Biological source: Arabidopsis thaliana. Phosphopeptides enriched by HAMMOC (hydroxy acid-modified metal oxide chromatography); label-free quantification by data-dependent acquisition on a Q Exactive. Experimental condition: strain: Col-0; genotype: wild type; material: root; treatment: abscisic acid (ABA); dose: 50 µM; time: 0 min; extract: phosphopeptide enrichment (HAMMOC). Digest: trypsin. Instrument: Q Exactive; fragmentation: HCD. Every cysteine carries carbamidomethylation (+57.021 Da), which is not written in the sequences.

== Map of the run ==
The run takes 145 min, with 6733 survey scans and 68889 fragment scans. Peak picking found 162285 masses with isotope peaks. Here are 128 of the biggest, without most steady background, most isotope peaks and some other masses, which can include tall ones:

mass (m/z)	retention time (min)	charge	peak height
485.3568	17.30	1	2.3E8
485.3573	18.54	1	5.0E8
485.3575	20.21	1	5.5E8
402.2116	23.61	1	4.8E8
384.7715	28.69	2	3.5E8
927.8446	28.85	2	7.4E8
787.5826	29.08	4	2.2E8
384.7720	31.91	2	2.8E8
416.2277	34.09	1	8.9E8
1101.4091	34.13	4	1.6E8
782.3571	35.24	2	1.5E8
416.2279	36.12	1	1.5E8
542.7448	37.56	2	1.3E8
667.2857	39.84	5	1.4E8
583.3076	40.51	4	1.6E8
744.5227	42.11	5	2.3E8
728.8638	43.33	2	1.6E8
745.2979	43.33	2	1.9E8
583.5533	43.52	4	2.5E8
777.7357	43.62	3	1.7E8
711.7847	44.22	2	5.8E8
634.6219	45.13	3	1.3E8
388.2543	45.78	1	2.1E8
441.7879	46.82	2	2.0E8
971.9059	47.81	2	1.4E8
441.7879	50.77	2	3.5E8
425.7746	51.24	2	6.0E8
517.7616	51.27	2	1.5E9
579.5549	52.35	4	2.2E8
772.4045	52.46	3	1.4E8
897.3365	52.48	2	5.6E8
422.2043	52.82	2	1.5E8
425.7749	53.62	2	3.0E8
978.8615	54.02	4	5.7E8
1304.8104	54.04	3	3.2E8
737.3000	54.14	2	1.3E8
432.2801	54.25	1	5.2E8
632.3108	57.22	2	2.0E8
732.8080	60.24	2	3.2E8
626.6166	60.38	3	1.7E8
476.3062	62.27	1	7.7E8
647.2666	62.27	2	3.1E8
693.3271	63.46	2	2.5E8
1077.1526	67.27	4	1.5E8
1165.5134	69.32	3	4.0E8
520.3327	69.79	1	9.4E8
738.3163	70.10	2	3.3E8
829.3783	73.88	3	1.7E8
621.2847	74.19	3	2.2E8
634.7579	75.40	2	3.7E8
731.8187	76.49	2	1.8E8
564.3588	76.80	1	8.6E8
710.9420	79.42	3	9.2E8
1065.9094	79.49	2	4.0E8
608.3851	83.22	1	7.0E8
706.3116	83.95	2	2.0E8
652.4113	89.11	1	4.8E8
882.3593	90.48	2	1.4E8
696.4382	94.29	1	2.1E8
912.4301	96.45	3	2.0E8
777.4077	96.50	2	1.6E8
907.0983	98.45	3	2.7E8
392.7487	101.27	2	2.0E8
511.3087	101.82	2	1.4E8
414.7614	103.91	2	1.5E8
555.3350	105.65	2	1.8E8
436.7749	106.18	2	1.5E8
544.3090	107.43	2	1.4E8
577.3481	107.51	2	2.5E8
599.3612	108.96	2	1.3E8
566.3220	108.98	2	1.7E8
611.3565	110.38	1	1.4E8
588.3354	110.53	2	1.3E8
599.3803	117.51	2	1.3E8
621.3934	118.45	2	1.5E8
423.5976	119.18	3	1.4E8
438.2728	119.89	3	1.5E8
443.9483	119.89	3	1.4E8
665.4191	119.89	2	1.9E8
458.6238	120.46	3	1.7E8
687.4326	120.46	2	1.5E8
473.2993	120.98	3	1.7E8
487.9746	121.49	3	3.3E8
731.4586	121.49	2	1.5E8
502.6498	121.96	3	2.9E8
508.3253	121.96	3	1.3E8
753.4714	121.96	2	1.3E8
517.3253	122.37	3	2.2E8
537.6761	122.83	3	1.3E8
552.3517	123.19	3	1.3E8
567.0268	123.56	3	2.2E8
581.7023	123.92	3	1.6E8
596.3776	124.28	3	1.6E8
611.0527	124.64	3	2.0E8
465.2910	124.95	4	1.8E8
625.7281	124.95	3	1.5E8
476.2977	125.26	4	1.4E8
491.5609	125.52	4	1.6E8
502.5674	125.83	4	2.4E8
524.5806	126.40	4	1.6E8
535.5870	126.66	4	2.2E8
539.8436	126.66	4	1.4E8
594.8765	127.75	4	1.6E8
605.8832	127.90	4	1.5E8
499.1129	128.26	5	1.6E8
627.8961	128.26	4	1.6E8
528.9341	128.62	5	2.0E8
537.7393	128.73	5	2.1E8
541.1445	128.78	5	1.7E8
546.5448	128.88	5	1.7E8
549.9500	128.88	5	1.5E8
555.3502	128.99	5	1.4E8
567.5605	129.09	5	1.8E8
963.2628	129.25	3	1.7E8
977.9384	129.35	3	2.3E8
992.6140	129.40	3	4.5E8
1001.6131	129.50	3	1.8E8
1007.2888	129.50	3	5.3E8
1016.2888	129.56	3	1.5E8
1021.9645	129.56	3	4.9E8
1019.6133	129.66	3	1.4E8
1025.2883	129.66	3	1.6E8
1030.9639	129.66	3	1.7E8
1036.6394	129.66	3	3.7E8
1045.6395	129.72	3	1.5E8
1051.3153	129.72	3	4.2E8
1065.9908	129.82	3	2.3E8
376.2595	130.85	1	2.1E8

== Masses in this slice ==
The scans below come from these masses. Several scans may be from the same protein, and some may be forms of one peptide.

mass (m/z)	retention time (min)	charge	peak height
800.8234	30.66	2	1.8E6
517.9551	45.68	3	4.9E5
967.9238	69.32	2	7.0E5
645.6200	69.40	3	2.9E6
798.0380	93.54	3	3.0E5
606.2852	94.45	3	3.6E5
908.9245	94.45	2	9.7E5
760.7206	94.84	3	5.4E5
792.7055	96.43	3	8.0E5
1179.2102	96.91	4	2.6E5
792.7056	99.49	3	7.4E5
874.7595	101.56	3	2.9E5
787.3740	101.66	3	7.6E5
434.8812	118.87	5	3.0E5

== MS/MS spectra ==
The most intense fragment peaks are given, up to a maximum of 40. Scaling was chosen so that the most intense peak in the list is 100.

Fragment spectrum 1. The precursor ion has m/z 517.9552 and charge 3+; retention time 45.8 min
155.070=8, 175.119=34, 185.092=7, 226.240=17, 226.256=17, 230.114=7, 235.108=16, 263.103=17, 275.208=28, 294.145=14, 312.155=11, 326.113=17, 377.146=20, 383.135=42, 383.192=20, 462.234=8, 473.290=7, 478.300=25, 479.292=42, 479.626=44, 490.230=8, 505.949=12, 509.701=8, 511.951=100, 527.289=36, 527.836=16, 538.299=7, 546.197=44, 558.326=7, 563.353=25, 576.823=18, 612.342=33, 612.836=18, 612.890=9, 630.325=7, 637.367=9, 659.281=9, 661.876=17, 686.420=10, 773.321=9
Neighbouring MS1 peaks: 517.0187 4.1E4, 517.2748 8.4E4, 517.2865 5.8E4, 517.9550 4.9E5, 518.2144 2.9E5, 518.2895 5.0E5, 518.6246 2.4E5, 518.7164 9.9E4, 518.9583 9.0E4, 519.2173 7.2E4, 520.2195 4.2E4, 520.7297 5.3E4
Proposed peptide: QTVAVGVIKS(ph)VDKK
Match confidence: 99%
Also possible: n/a
Ions assigned:
* 275.208 = y2
* 527.289 = y9(2+)
* 576.823 = y10(2+)
* 612.342 = y11(2+)
* 661.876 = y12(2+)
* 230.114 = b2
* 558.326 = y5-H3PO4
* 686.420 = y6-H3PO4
* 478.300 = y9-H3PO4(2+)
* 527.836 = y10-H3PO4(2+)
* 563.353 = y11-H3PO4(2+)
* 612.890 = y12-H3PO4(2+)
* 312.155 = b3-NH3
* 383.192 = b4-NH3
* 538.299 = b6-H2O
* 637.367 = b7-H2O
* 630.325 = b12-H2O(2+)
* 511.951 = precursor-H2O(3+)

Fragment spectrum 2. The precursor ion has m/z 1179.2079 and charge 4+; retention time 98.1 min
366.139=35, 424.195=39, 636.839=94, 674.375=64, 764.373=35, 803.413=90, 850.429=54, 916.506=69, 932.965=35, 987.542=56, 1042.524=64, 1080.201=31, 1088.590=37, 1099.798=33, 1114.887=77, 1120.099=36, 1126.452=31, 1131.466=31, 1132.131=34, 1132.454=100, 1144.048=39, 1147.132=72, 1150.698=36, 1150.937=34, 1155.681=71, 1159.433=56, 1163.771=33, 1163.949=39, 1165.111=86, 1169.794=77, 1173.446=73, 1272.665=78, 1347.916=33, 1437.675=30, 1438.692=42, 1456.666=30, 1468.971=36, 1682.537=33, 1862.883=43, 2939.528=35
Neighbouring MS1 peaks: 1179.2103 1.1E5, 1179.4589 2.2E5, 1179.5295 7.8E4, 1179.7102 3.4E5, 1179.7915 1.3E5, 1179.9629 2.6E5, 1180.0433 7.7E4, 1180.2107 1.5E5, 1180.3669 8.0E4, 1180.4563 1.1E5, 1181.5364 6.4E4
Proposed peptide: unassigned

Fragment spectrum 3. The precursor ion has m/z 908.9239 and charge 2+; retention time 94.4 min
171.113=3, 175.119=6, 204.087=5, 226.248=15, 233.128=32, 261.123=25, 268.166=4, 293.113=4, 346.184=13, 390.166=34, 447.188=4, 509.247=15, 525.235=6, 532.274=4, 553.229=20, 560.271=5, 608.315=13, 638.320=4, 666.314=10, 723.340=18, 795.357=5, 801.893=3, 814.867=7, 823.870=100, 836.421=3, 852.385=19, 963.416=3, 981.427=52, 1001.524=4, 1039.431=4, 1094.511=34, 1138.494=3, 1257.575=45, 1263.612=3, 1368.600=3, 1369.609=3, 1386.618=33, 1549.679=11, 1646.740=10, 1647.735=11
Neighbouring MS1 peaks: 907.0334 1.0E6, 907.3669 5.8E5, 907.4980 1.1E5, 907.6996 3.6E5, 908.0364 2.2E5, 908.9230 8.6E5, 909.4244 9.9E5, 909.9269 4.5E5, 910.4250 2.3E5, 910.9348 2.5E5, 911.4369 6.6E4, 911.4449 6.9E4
Proposed peptide: GIPYEYIEEDVYGNR
Match confidence: 99%
Also possible: n/a
Ions assigned:
* 175.119 = y1
* 346.184 = y3
* 509.247 = y4
* 608.315 = y5
* 852.385 = y7
* 981.427 = y8
* 1257.575 = y10
* 1386.618 = y11
* 1549.679 = y12
* 1646.740 = y13
* 823.870 = y13(2+)
* 171.113 = b2
* 268.166 = b3
* 560.271 = b5
* 723.340 = b6
* 836.421 = b7
* 1094.511 = b9
* 963.416 = y8-H2O
* 1368.600 = y11-H2O
* 814.867 = y13-H2O(2+)
* 532.274 = a5
* 233.128 = internal-PY-CO
* 261.123 = internal-PY
* 293.113 = internal-YE
* 390.166 = internal-PYE
* 553.229 = internal-PYEY
* 666.314 = internal-PYEYI
* 795.357 = internal-PYEYIE
* 1369.609 = y11-H2O iso1
* 1647.735 = y13 iso1

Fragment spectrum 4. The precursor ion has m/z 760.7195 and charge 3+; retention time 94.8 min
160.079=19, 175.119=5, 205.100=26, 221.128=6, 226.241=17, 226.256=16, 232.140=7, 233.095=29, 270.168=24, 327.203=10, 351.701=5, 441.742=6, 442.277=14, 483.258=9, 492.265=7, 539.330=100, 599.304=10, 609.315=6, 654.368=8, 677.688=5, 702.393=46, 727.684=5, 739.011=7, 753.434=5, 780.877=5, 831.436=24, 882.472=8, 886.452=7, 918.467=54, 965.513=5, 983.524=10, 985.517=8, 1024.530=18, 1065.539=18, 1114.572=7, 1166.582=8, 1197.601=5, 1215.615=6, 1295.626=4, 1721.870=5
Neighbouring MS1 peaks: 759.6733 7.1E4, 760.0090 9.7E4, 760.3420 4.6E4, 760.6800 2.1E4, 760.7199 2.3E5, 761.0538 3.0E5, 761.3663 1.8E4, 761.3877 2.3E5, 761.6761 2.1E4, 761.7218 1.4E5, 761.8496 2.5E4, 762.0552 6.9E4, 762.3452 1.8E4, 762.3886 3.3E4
Proposed peptide: MTPTKPMVVETFSEYPPLGR
Match confidence: 99%
Also possible: n/a
Ions assigned:
* 175.119 = y1
* 232.140 = y2
* 442.277 = y4
* 539.330 = y5
* 270.168 = y5(2+)
* 702.393 = y6
* 351.701 = y6(2+)
* 831.436 = y7
* 918.467 = y8
* 1065.539 = y9
* 1166.582 = y10
* 1295.626 = y11
* 1721.870 = y15
* 1024.530 = y18(2+)
* 233.095 = b2
* 886.452 = b8
* 985.517 = b9
* 1114.572 = b10
* 1215.615 = b11
* 1197.601 = b11-H2O
* 599.304 = b11-H2O(2+)
* 780.877 = b14-H2O(2+)
* 205.100 = a2
* 327.203 = internal-PTK
* 654.368 = internal-PTKPMV

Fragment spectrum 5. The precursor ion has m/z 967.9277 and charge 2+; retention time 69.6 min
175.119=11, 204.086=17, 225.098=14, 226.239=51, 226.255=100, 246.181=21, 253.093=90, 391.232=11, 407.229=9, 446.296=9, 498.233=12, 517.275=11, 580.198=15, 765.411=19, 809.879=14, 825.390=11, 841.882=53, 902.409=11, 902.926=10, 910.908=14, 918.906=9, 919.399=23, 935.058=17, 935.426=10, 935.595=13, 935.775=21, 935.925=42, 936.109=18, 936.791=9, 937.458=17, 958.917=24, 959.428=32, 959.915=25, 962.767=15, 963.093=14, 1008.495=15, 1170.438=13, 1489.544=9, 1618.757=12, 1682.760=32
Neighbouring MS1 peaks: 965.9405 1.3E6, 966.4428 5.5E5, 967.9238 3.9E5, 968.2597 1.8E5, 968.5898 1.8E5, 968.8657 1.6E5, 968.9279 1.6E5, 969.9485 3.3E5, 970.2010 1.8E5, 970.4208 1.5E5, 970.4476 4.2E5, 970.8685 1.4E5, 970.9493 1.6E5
Proposed peptide: DHPDDM(ox)SLAGDGFDTVVK
Match confidence: 90%
Also possible: n/a
Ions assigned:
* 246.181 = y2
* 446.296 = y4
* 765.411 = y7
* 937.458 = y9
* 1008.495 = y10
* 1682.760 = y16
* 841.882 = y16(2+)
* 253.093 = b2
* 580.198 = b5
* 1170.438 = b11
* 1489.544 = b14
* 1618.757 = y16-CH4SO
* 809.879 = y16-CH4SO(2+)
* 225.098 = a2
* 935.925 = precursor-CH4SO(2+)
* 958.917 = precursor-H2O(2+)

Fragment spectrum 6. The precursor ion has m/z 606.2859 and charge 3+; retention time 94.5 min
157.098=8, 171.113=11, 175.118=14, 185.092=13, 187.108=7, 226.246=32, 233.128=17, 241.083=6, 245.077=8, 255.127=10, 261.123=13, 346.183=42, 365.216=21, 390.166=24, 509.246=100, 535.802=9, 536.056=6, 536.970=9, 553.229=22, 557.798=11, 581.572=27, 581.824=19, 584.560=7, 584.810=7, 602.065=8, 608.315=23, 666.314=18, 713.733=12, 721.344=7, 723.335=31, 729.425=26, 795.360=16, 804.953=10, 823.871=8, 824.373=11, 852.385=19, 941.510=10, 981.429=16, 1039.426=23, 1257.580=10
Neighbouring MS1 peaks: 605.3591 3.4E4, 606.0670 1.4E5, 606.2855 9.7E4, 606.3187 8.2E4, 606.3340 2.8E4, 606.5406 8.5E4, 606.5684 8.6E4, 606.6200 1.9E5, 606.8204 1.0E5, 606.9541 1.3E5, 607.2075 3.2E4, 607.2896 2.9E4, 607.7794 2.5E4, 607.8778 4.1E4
Same neutral mass as scan 3, at another charge and at about the same time. The peaks in common include that scan's y1, y3, y4, y5, y7, y8, y10 and y13(2+).
Proposed peptide: GIPYEYIEEDVYGNR
Match confidence: 99%
Also possible: n/a
Ions assigned:
* 175.118 = y1
* 346.183 = y3
* 509.246 = y4
* 255.127 = y4(2+)
* 608.315 = y5
* 852.385 = y7
* 981.429 = y8
* 1257.580 = y10
* 823.871 = y13(2+)
* 171.113 = b2
* 723.335 = b6
* 233.128 = internal-PY-CO
* 245.077 = internal-ED
* 261.123 = internal-PY
* 390.166 = internal-PYE
* 553.229 = internal-PYEY
* 666.314 = internal-PYEYI
* 795.360 = internal-PYEYIE
* 824.373 = y13(2+) iso1

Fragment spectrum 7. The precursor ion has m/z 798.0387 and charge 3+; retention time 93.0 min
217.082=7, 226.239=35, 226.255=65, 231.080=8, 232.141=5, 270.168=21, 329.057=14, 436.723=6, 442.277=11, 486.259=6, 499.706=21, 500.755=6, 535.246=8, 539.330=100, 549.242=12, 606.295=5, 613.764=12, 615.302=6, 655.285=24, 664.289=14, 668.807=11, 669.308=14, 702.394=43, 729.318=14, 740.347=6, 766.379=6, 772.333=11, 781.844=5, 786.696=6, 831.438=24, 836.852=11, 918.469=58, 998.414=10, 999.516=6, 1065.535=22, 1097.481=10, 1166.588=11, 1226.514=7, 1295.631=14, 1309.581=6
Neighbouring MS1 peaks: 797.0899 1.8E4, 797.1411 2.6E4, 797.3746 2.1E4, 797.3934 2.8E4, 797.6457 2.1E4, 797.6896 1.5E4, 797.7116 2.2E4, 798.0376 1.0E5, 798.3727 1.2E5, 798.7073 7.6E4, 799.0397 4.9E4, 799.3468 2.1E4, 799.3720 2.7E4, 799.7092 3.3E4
Relative to scan 4, this peptide measures about 111.96 Da heavier. The peaks in common include scan 4's y5, y5(2+), y6, y7, y8, y9, y10 and y11. Shifted by that mass: scan 4's b8 to 998.414, b9 to 1097.481, b10 to 1226.514.
Proposed peptide: M(ox)T(ph)PTKPM(ox)VVETFSEYPPLGR
Match confidence: 95%
Also possible: n/a
Ions assigned:
* 232.141 = y2
* 442.277 = y4
* 539.330 = y5
* 270.168 = y5(2+)
* 702.394 = y6
* 831.438 = y7
* 918.469 = y8
* 1065.535 = y9
* 1166.588 = y10
* 1295.631 = y11
* 329.057 = b2
* 998.414 = b8
* 499.706 = b8(2+)
* 1097.481 = b9
* 549.242 = b9(2+)
* 1226.514 = b10
* 613.764 = b10(2+)
* 664.289 = b11(2+)
* 231.080 = b2-H3PO4
* 615.302 = b11-H3PO4(2+)
* 655.285 = b11-H2O(2+)
* 729.318 = b12-NH3(2+)
* 772.333 = b13-H2O(2+)
* 836.852 = b14-H2O(2+)
* 217.082 = internal-SE

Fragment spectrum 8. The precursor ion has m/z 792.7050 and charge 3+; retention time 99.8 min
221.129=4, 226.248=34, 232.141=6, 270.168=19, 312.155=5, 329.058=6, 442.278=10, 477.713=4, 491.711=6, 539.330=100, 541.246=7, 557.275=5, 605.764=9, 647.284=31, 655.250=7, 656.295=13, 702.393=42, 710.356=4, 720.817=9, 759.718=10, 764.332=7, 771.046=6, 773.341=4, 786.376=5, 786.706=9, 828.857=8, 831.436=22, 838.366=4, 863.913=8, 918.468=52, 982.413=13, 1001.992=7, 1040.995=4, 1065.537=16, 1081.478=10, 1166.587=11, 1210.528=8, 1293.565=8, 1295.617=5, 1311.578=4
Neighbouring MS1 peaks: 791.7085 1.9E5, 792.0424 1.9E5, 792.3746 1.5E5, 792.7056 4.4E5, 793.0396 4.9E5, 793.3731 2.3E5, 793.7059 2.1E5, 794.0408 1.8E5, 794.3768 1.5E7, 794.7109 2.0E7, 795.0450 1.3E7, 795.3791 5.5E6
Relative to scan 7, this peptide measures about 16.00 Da lighter. Shared peaks include scan 7's y5, y5(2+), y6, y7, y8, y9, y10 and y11. Shifted by that mass, divided by the ion's charge: that scan's b8 to 982.413, b8(2+) to 491.711, b9 to 1081.478, b9(2+) to 541.246, b10 to 1210.528.
Proposed peptide: M(ox)T(ph)PTKPMVVETFSEYPPLGR
Match confidence: 90%
Also possible: M(ox)TPT(ph)KPMVVETFSEYPPLGR [5%]
The site of the modification is ambiguous.
Ions assigned, taking the likeliest candidate:
* 232.141 = y2
* 442.278 = y4
* 539.330 = y5
* 270.168 = y5(2+)
* 702.393 = y6
* 831.436 = y7
* 918.468 = y8
* 1065.537 = y9
* 1166.587 = y10
* 1295.617 = y11
* 329.058 = b2
* 655.250 = b5
* 982.413 = b8
* 491.711 = b8(2+)
* 1081.478 = b9
* 541.246 = b9(2+)
* 1210.528 = b10
* 605.764 = b10(2+)
* 1311.578 = b11
* 656.295 = b11(2+)
* 773.341 = b13(2+)
* 557.275 = b5-H3PO4
* 1293.565 = b11-H2O
* 647.284 = b11-H2O(2+)
* 720.817 = b12-H2O(2+)
* 764.332 = b13-H2O(2+)
* 828.857 = b14-H2O(2+)
* 786.706 = precursor-H2O(3+)

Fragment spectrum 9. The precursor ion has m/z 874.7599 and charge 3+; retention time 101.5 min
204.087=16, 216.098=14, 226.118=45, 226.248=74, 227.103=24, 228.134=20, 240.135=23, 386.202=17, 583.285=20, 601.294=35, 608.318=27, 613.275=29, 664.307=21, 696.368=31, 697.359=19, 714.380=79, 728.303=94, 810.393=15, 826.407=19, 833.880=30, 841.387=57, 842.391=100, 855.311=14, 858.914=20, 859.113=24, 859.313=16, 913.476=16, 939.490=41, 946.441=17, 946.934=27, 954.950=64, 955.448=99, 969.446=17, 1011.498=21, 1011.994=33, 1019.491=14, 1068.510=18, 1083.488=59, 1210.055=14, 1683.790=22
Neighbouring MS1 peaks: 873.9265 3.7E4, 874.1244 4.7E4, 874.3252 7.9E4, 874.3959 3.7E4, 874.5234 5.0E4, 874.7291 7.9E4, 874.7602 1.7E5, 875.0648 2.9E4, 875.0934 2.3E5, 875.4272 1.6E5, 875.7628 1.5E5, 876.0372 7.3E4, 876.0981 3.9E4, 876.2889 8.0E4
Proposed peptide: ASVQSQLPQPEFNLNQLN(deam)GM(ox)FSR
Match confidence: 90%
Also possible: n/a
Ions assigned:
* 613.275 = y5
* 728.303 = y6
* 841.387 = y7
* 969.446 = y8
* 1083.488 = y9
* 1683.790 = y14
* 842.391 = y14(2+)
* 954.950 = y16(2+)
* 1011.498 = y17(2+)
* 386.202 = b4
* 601.294 = b6
* 714.380 = b7
* 939.490 = b9
* 664.307 = y6-CH4SO
* 1019.491 = y9-CH4SO
* 810.393 = y14-CH4SO(2+)
* 833.880 = y14-NH3(2+)
* 946.441 = y16-NH3(2+)
* 240.135 = b3-H2O
* 583.285 = b6-H2O
* 696.368 = b7-H2O
* 216.098 = internal-QS
* 226.118 = internal-PQ
* 227.103 = internal-PE
* 228.134 = internal-VQ
* 955.448 = y16(2+) iso1
* 1011.994 = y17(2+) iso1

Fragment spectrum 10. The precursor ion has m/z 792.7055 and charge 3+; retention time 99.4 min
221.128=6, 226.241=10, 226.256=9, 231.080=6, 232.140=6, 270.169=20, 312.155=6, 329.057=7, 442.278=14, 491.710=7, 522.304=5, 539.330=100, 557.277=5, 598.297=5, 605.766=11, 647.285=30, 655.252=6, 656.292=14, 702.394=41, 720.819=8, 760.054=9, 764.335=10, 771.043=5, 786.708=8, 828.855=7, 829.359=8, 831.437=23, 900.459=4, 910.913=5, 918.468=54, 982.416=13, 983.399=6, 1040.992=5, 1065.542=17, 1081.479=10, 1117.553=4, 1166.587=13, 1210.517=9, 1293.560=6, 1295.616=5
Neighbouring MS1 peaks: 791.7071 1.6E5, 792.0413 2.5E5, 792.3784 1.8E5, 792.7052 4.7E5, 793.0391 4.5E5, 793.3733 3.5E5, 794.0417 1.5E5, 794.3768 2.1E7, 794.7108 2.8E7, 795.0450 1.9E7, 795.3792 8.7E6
Same precursor as scan 8 and at about the same time. Shared peaks include scan 8's y5, y5(2+), y6, y7, y8, y9, y10 and y11.
Proposed peptide: M(ox)T(ph)PTKPMVVETFSEYPPLGR
Match confidence: 95%
Also possible: n/a
Ions assigned:
* 232.140 = y2
* 442.278 = y4
* 539.330 = y5
* 270.169 = y5(2+)
* 702.394 = y6
* 831.437 = y7
* 918.468 = y8
* 1065.542 = y9
* 1166.587 = y10
* 1295.616 = y11
* 329.057 = b2
* 655.252 = b5
* 982.416 = b8
* 491.710 = b8(2+)
* 1081.479 = b9
* 1210.517 = b10
* 605.766 = b10(2+)
* 656.292 = b11(2+)
* 522.304 = y5-NH3
* 900.459 = y8-H2O
* 231.080 = b2-H3PO4
* 557.277 = b5-H3PO4
* 1293.560 = b11-H2O
* 647.285 = b11-H2O(2+)
* 720.819 = b12-H2O(2+)
* 764.335 = b13-H2O(2+)
* 828.855 = b14-H2O(2+)
* 786.708 = precursor-H2O(3+)
* 829.359 = b14-H2O(2+) iso1

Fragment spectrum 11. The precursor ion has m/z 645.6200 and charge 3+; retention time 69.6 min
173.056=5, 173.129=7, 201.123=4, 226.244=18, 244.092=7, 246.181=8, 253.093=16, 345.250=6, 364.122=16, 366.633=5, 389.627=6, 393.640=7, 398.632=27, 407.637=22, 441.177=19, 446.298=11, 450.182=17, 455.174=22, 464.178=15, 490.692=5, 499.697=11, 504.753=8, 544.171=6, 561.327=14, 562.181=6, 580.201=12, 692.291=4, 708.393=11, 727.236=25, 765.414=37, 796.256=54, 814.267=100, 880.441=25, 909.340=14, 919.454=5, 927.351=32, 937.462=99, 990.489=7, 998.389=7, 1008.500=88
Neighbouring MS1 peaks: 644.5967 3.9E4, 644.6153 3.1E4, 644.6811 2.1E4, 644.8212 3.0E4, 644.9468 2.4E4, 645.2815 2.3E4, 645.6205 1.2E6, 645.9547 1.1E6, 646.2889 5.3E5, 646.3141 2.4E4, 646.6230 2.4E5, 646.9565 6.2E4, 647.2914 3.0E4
The same neutral mass as scan 5, at another charge and at about the same time. Shared peaks include scan 5's b2, b5, y2, y4, y7, y9 and y10.
Proposed peptide: DHPDDM(ox)SLAGDGFDTVVK
Match confidence: 99%
Also possible: n/a
Ions assigned:
* 246.181 = y2
* 345.250 = y3
* 173.129 = y3(2+)
* 446.298 = y4
* 561.327 = y5
* 708.393 = y6
* 765.414 = y7
* 880.441 = y8
* 937.462 = y9
* 1008.500 = y10
* 504.753 = y10(2+)
* 253.093 = b2
* 580.201 = b5
* 727.236 = b6
* 364.122 = b6(2+)
* 814.267 = b7
* 407.637 = b7(2+)
* 927.351 = b8
* 464.178 = b8(2+)
* 998.389 = b9
* 499.697 = b9(2+)
* 919.454 = y9-H2O
* 990.489 = y10-H2O
* 796.256 = b7-H2O
* 398.632 = b7-H2O(2+)
* 909.340 = b8-H2O
* 455.174 = b8-H2O(2+)
* 490.692 = b9-H2O(2+)
* 173.056 = internal-GD
* 201.123 = internal-SL
* 244.092 = internal-AGD
* 562.181 = internal-PDDM(ox)S

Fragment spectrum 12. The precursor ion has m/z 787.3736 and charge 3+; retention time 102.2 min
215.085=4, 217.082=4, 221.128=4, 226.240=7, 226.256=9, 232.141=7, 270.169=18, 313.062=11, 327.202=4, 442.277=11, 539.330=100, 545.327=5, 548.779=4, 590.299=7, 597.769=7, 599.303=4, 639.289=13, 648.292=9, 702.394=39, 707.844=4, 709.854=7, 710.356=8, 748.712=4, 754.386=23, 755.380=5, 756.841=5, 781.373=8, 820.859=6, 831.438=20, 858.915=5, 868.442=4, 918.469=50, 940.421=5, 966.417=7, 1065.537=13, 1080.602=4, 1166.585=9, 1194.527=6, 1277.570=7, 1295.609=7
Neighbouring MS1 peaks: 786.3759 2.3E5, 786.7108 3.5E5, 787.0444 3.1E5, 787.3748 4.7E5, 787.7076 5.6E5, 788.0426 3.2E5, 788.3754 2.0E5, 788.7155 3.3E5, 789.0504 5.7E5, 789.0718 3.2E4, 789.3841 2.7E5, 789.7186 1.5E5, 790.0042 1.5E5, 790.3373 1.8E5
Relative to scan 8, the neutral mass is about 15.99 Da lighter. Recurring here: scan 8's y4, y5, y5(2+), y6, y7, y8, y9 and y10. Shifted by that mass, divided by the ion's charge: scan 8's b2 to 313.062, b8 to 966.417, b10 to 1194.527, b10(2+) to 597.769, b11(2+) to 648.292.
Proposed peptide: MT(ph)PTKPMVVETFSEYPPLGR
Match confidence: 90%
Also possible: MTPT(ph)KPMVVETFSEYPPLGR [5%]
The site of the modification is ambiguous.
Ions assigned, taking the likeliest candidate:
* 232.141 = y2
* 442.277 = y4
* 539.330 = y5
* 270.169 = y5(2+)
* 702.394 = y6
* 831.438 = y7
* 918.469 = y8
* 1065.537 = y9
* 1166.585 = y10
* 313.062 = b2
* 966.417 = b8
* 1194.527 = b10
* 597.769 = b10(2+)
* 648.292 = b11(2+)
* 215.085 = b2-H3PO4
* 868.442 = b8-H3PO4
* 548.779 = b10-H3PO4(2+)
* 1277.570 = b11-H2O
* 599.303 = b11-H3PO4(2+)
* 639.289 = b11-H2O(2+)
* 820.859 = b14-H2O(2+)
* 781.373 = precursor-H2O(3+)
* 217.082 = internal-SE
* 327.202 = internal-PTK

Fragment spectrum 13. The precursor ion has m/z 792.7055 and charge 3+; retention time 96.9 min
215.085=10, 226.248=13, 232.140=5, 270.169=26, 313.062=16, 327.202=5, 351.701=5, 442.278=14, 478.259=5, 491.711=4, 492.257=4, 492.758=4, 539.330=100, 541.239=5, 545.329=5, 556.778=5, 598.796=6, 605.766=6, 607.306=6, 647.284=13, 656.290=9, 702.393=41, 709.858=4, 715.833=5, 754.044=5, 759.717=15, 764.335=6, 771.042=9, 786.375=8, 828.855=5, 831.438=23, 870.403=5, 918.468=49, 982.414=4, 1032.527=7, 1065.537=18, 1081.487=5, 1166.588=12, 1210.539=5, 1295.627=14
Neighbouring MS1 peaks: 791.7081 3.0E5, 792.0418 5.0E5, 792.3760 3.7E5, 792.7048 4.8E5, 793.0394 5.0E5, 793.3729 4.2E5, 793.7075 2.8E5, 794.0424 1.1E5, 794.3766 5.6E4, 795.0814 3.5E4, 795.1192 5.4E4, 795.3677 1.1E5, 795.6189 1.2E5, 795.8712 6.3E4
The same precursor as scan 10, but 3 min earlier. A modification may sit on another residue here, which would move the fragments between the two sites. Recurring here: scan 10's y5, y5(2+), y6, y7, y8, y9, y10 and y11.
Proposed peptide: MT(ph)PTKPM(ox)VVETFSEYPPLGR
Match confidence: 98%
Also possible: n/a
Ions assigned:
* 232.140 = y2
* 442.278 = y4
* 539.330 = y5
* 270.169 = y5(2+)
* 702.393 = y6
* 351.701 = y6(2+)
* 831.438 = y7
* 918.468 = y8
* 1065.537 = y9
* 1166.588 = y10
* 1295.627 = y11
* 1032.527 = y18(2+)
* 313.062 = b2
* 982.414 = b8
* 491.711 = b8(2+)
* 1081.487 = b9
* 605.766 = b10(2+)
* 656.290 = b11(2+)
* 215.085 = b2-H3PO4
* 492.257 = b9-H3PO4(2+)
* 556.778 = b10-H3PO4(2+)
* 607.306 = b11-H3PO4(2+)
* 647.284 = b11-H2O(2+)
* 764.335 = b13-H2O(2+)
* 828.855 = b14-H2O(2+)
* 870.403 = b15-H3PO4(2+)
* 327.202 = internal-PTK
* 492.758 = b9-H3PO4(2+) iso1

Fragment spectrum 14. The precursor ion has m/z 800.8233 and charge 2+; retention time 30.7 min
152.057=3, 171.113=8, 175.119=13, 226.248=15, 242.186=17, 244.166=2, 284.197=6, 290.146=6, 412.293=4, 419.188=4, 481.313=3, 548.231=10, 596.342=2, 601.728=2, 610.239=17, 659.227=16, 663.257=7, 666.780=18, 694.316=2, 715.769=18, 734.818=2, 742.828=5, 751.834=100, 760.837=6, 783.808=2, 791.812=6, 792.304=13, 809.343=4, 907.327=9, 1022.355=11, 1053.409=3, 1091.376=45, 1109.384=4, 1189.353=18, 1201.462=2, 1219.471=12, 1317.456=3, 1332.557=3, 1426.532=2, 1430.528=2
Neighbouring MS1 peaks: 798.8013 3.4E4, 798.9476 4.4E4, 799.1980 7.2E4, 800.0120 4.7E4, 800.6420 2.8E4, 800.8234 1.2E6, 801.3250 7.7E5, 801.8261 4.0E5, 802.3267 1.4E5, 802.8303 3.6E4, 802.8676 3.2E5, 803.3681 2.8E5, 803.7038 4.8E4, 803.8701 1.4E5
Proposed peptide: GILKS(ph)DDEDEEDR
Match confidence: 99%
Also possible: n/a
Ions assigned:
* 175.119 = y1
* 290.146 = y2
* 419.188 = y3
* 548.231 = y4
* 663.257 = y5
* 792.304 = y6
* 907.327 = y7
* 1022.355 = y8
* 1189.353 = y9
* 1317.456 = y10
* 659.227 = y10(2+)
* 1430.528 = y11
* 715.769 = y11(2+)
* 171.113 = b2
* 284.197 = b3
* 412.293 = b4
* 694.316 = b6
* 809.343 = b7
* 1053.409 = b9
* 1426.532 = b12
* 1091.376 = y9-H3PO4
* 1219.471 = y10-H3PO4
* 610.239 = y10-H3PO4(2+)
* 1332.557 = y11-H3PO4
* 666.780 = y11-H3PO4(2+)
* 481.313 = b5-H3PO4
* 596.342 = b6-H3PO4
* 751.834 = precursor-H3PO4(2+)
* 791.812 = precursor-H2O(2+)
* 242.186 = internal-LK

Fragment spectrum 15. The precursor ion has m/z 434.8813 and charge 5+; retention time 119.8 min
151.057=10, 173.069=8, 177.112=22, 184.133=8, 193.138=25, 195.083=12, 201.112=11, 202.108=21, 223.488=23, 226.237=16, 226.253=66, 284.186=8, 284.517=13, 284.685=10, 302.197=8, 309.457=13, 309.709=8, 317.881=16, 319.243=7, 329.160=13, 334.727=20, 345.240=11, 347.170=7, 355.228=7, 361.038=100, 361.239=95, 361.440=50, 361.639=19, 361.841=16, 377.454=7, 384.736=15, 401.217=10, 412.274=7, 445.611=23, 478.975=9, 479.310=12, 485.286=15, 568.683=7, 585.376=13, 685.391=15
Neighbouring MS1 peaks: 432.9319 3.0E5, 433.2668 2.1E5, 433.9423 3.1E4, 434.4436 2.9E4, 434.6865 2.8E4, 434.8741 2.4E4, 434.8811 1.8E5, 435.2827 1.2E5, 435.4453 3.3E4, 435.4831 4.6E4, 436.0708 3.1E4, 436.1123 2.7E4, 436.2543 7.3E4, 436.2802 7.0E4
Proposed peptide: no confident match

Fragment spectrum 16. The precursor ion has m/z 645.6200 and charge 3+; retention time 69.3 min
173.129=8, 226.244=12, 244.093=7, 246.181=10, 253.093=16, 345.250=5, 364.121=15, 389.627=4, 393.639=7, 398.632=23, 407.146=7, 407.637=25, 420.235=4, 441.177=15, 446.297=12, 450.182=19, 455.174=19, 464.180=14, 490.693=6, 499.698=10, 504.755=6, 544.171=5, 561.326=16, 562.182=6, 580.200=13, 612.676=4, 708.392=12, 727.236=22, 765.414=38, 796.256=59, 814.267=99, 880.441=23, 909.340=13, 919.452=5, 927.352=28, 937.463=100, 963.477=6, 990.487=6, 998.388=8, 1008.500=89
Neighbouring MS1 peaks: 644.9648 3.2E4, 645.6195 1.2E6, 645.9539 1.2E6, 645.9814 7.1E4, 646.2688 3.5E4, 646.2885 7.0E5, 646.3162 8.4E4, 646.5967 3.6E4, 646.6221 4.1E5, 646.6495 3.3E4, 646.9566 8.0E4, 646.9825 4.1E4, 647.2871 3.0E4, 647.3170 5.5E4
Same precursor as scan 11 and at about the same time. Recurring here: that scan's y4, y5, y6, y7, y8, y9, y10 and y10(2+).
Proposed peptide: DHPDDM(ox)SLAGDGFDTVVK
Match confidence: 99%
Also possible: n/a
Ions assigned:
* 246.181 = y2
* 345.250 = y3
* 173.129 = y3(2+)
* 446.297 = y4
* 561.326 = y5
* 708.392 = y6
* 765.414 = y7
* 880.441 = y8
* 937.463 = y9
* 1008.500 = y10
* 504.755 = y10(2+)
* 253.093 = b2
* 580.200 = b5
* 727.236 = b6
* 364.121 = b6(2+)
* 814.267 = b7
* 407.637 = b7(2+)
* 927.352 = b8
* 464.180 = b8(2+)
* 998.388 = b9
* 499.698 = b9(2+)
* 919.452 = y9-H2O
* 990.487 = y10-H2O
* 796.256 = b7-H2O
* 398.632 = b7-H2O(2+)
* 909.340 = b8-H2O
* 455.174 = b8-H2O(2+)
* 490.693 = b9-H2O(2+)
* 244.093 = internal-AGD
* 562.182 = internal-PDDM(ox)S

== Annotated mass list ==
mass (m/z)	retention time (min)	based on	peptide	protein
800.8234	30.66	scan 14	GILKS(ph)DDEDEEDR	RH31
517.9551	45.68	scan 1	QTVAVGVIKS(ph)VDKK	A1
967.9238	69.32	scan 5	DHPDDM(ox)SLAGDGFDTVVK	PER45
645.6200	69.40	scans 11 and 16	DHPDDM(ox)SLAGDGFDTVVK	PER45
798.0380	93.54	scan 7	M(ox)T(ph)PTKPM(ox)VVETFSEYPPLGR	A1
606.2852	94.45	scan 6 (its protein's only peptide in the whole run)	GIPYEYIEEDVYGNR	GSTU8 (rests on one peptide)
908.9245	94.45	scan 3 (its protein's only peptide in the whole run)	GIPYEYIEEDVYGNR	GSTU8 (rests on one peptide)
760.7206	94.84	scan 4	MTPTKPMVVETFSEYPPLGR	A1
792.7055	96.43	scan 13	MT(ph)PTKPM(ox)VVETFSEYPPLGR	A1
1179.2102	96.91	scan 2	unknown	-
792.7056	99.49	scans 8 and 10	M(ox)T(ph)PTKPMVVETFSEYPPLGR	A1
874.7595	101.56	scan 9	ASVQSQLPQPEFNLNQLN(deam)GM(ox)FSR	PER45
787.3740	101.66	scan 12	MT(ph)PTKPMVVETFSEYPPLGR (site uncertain)	A1
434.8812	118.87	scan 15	unknown	-

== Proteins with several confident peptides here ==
- Scans 1, 4, 7, 8, 10, 12 and 13: 2 peptides of Elongation factor 1-alpha 1 (A1, P0DH99). These scans cover residues 392-411 and 419-432 of its 449 residues.
- Scans 5, 9, 11 and 16: 2 peptides of Peroxidase 45 (PER45, Q96522). These scans cover residues 87-104 and 156-178 of its 325 residues.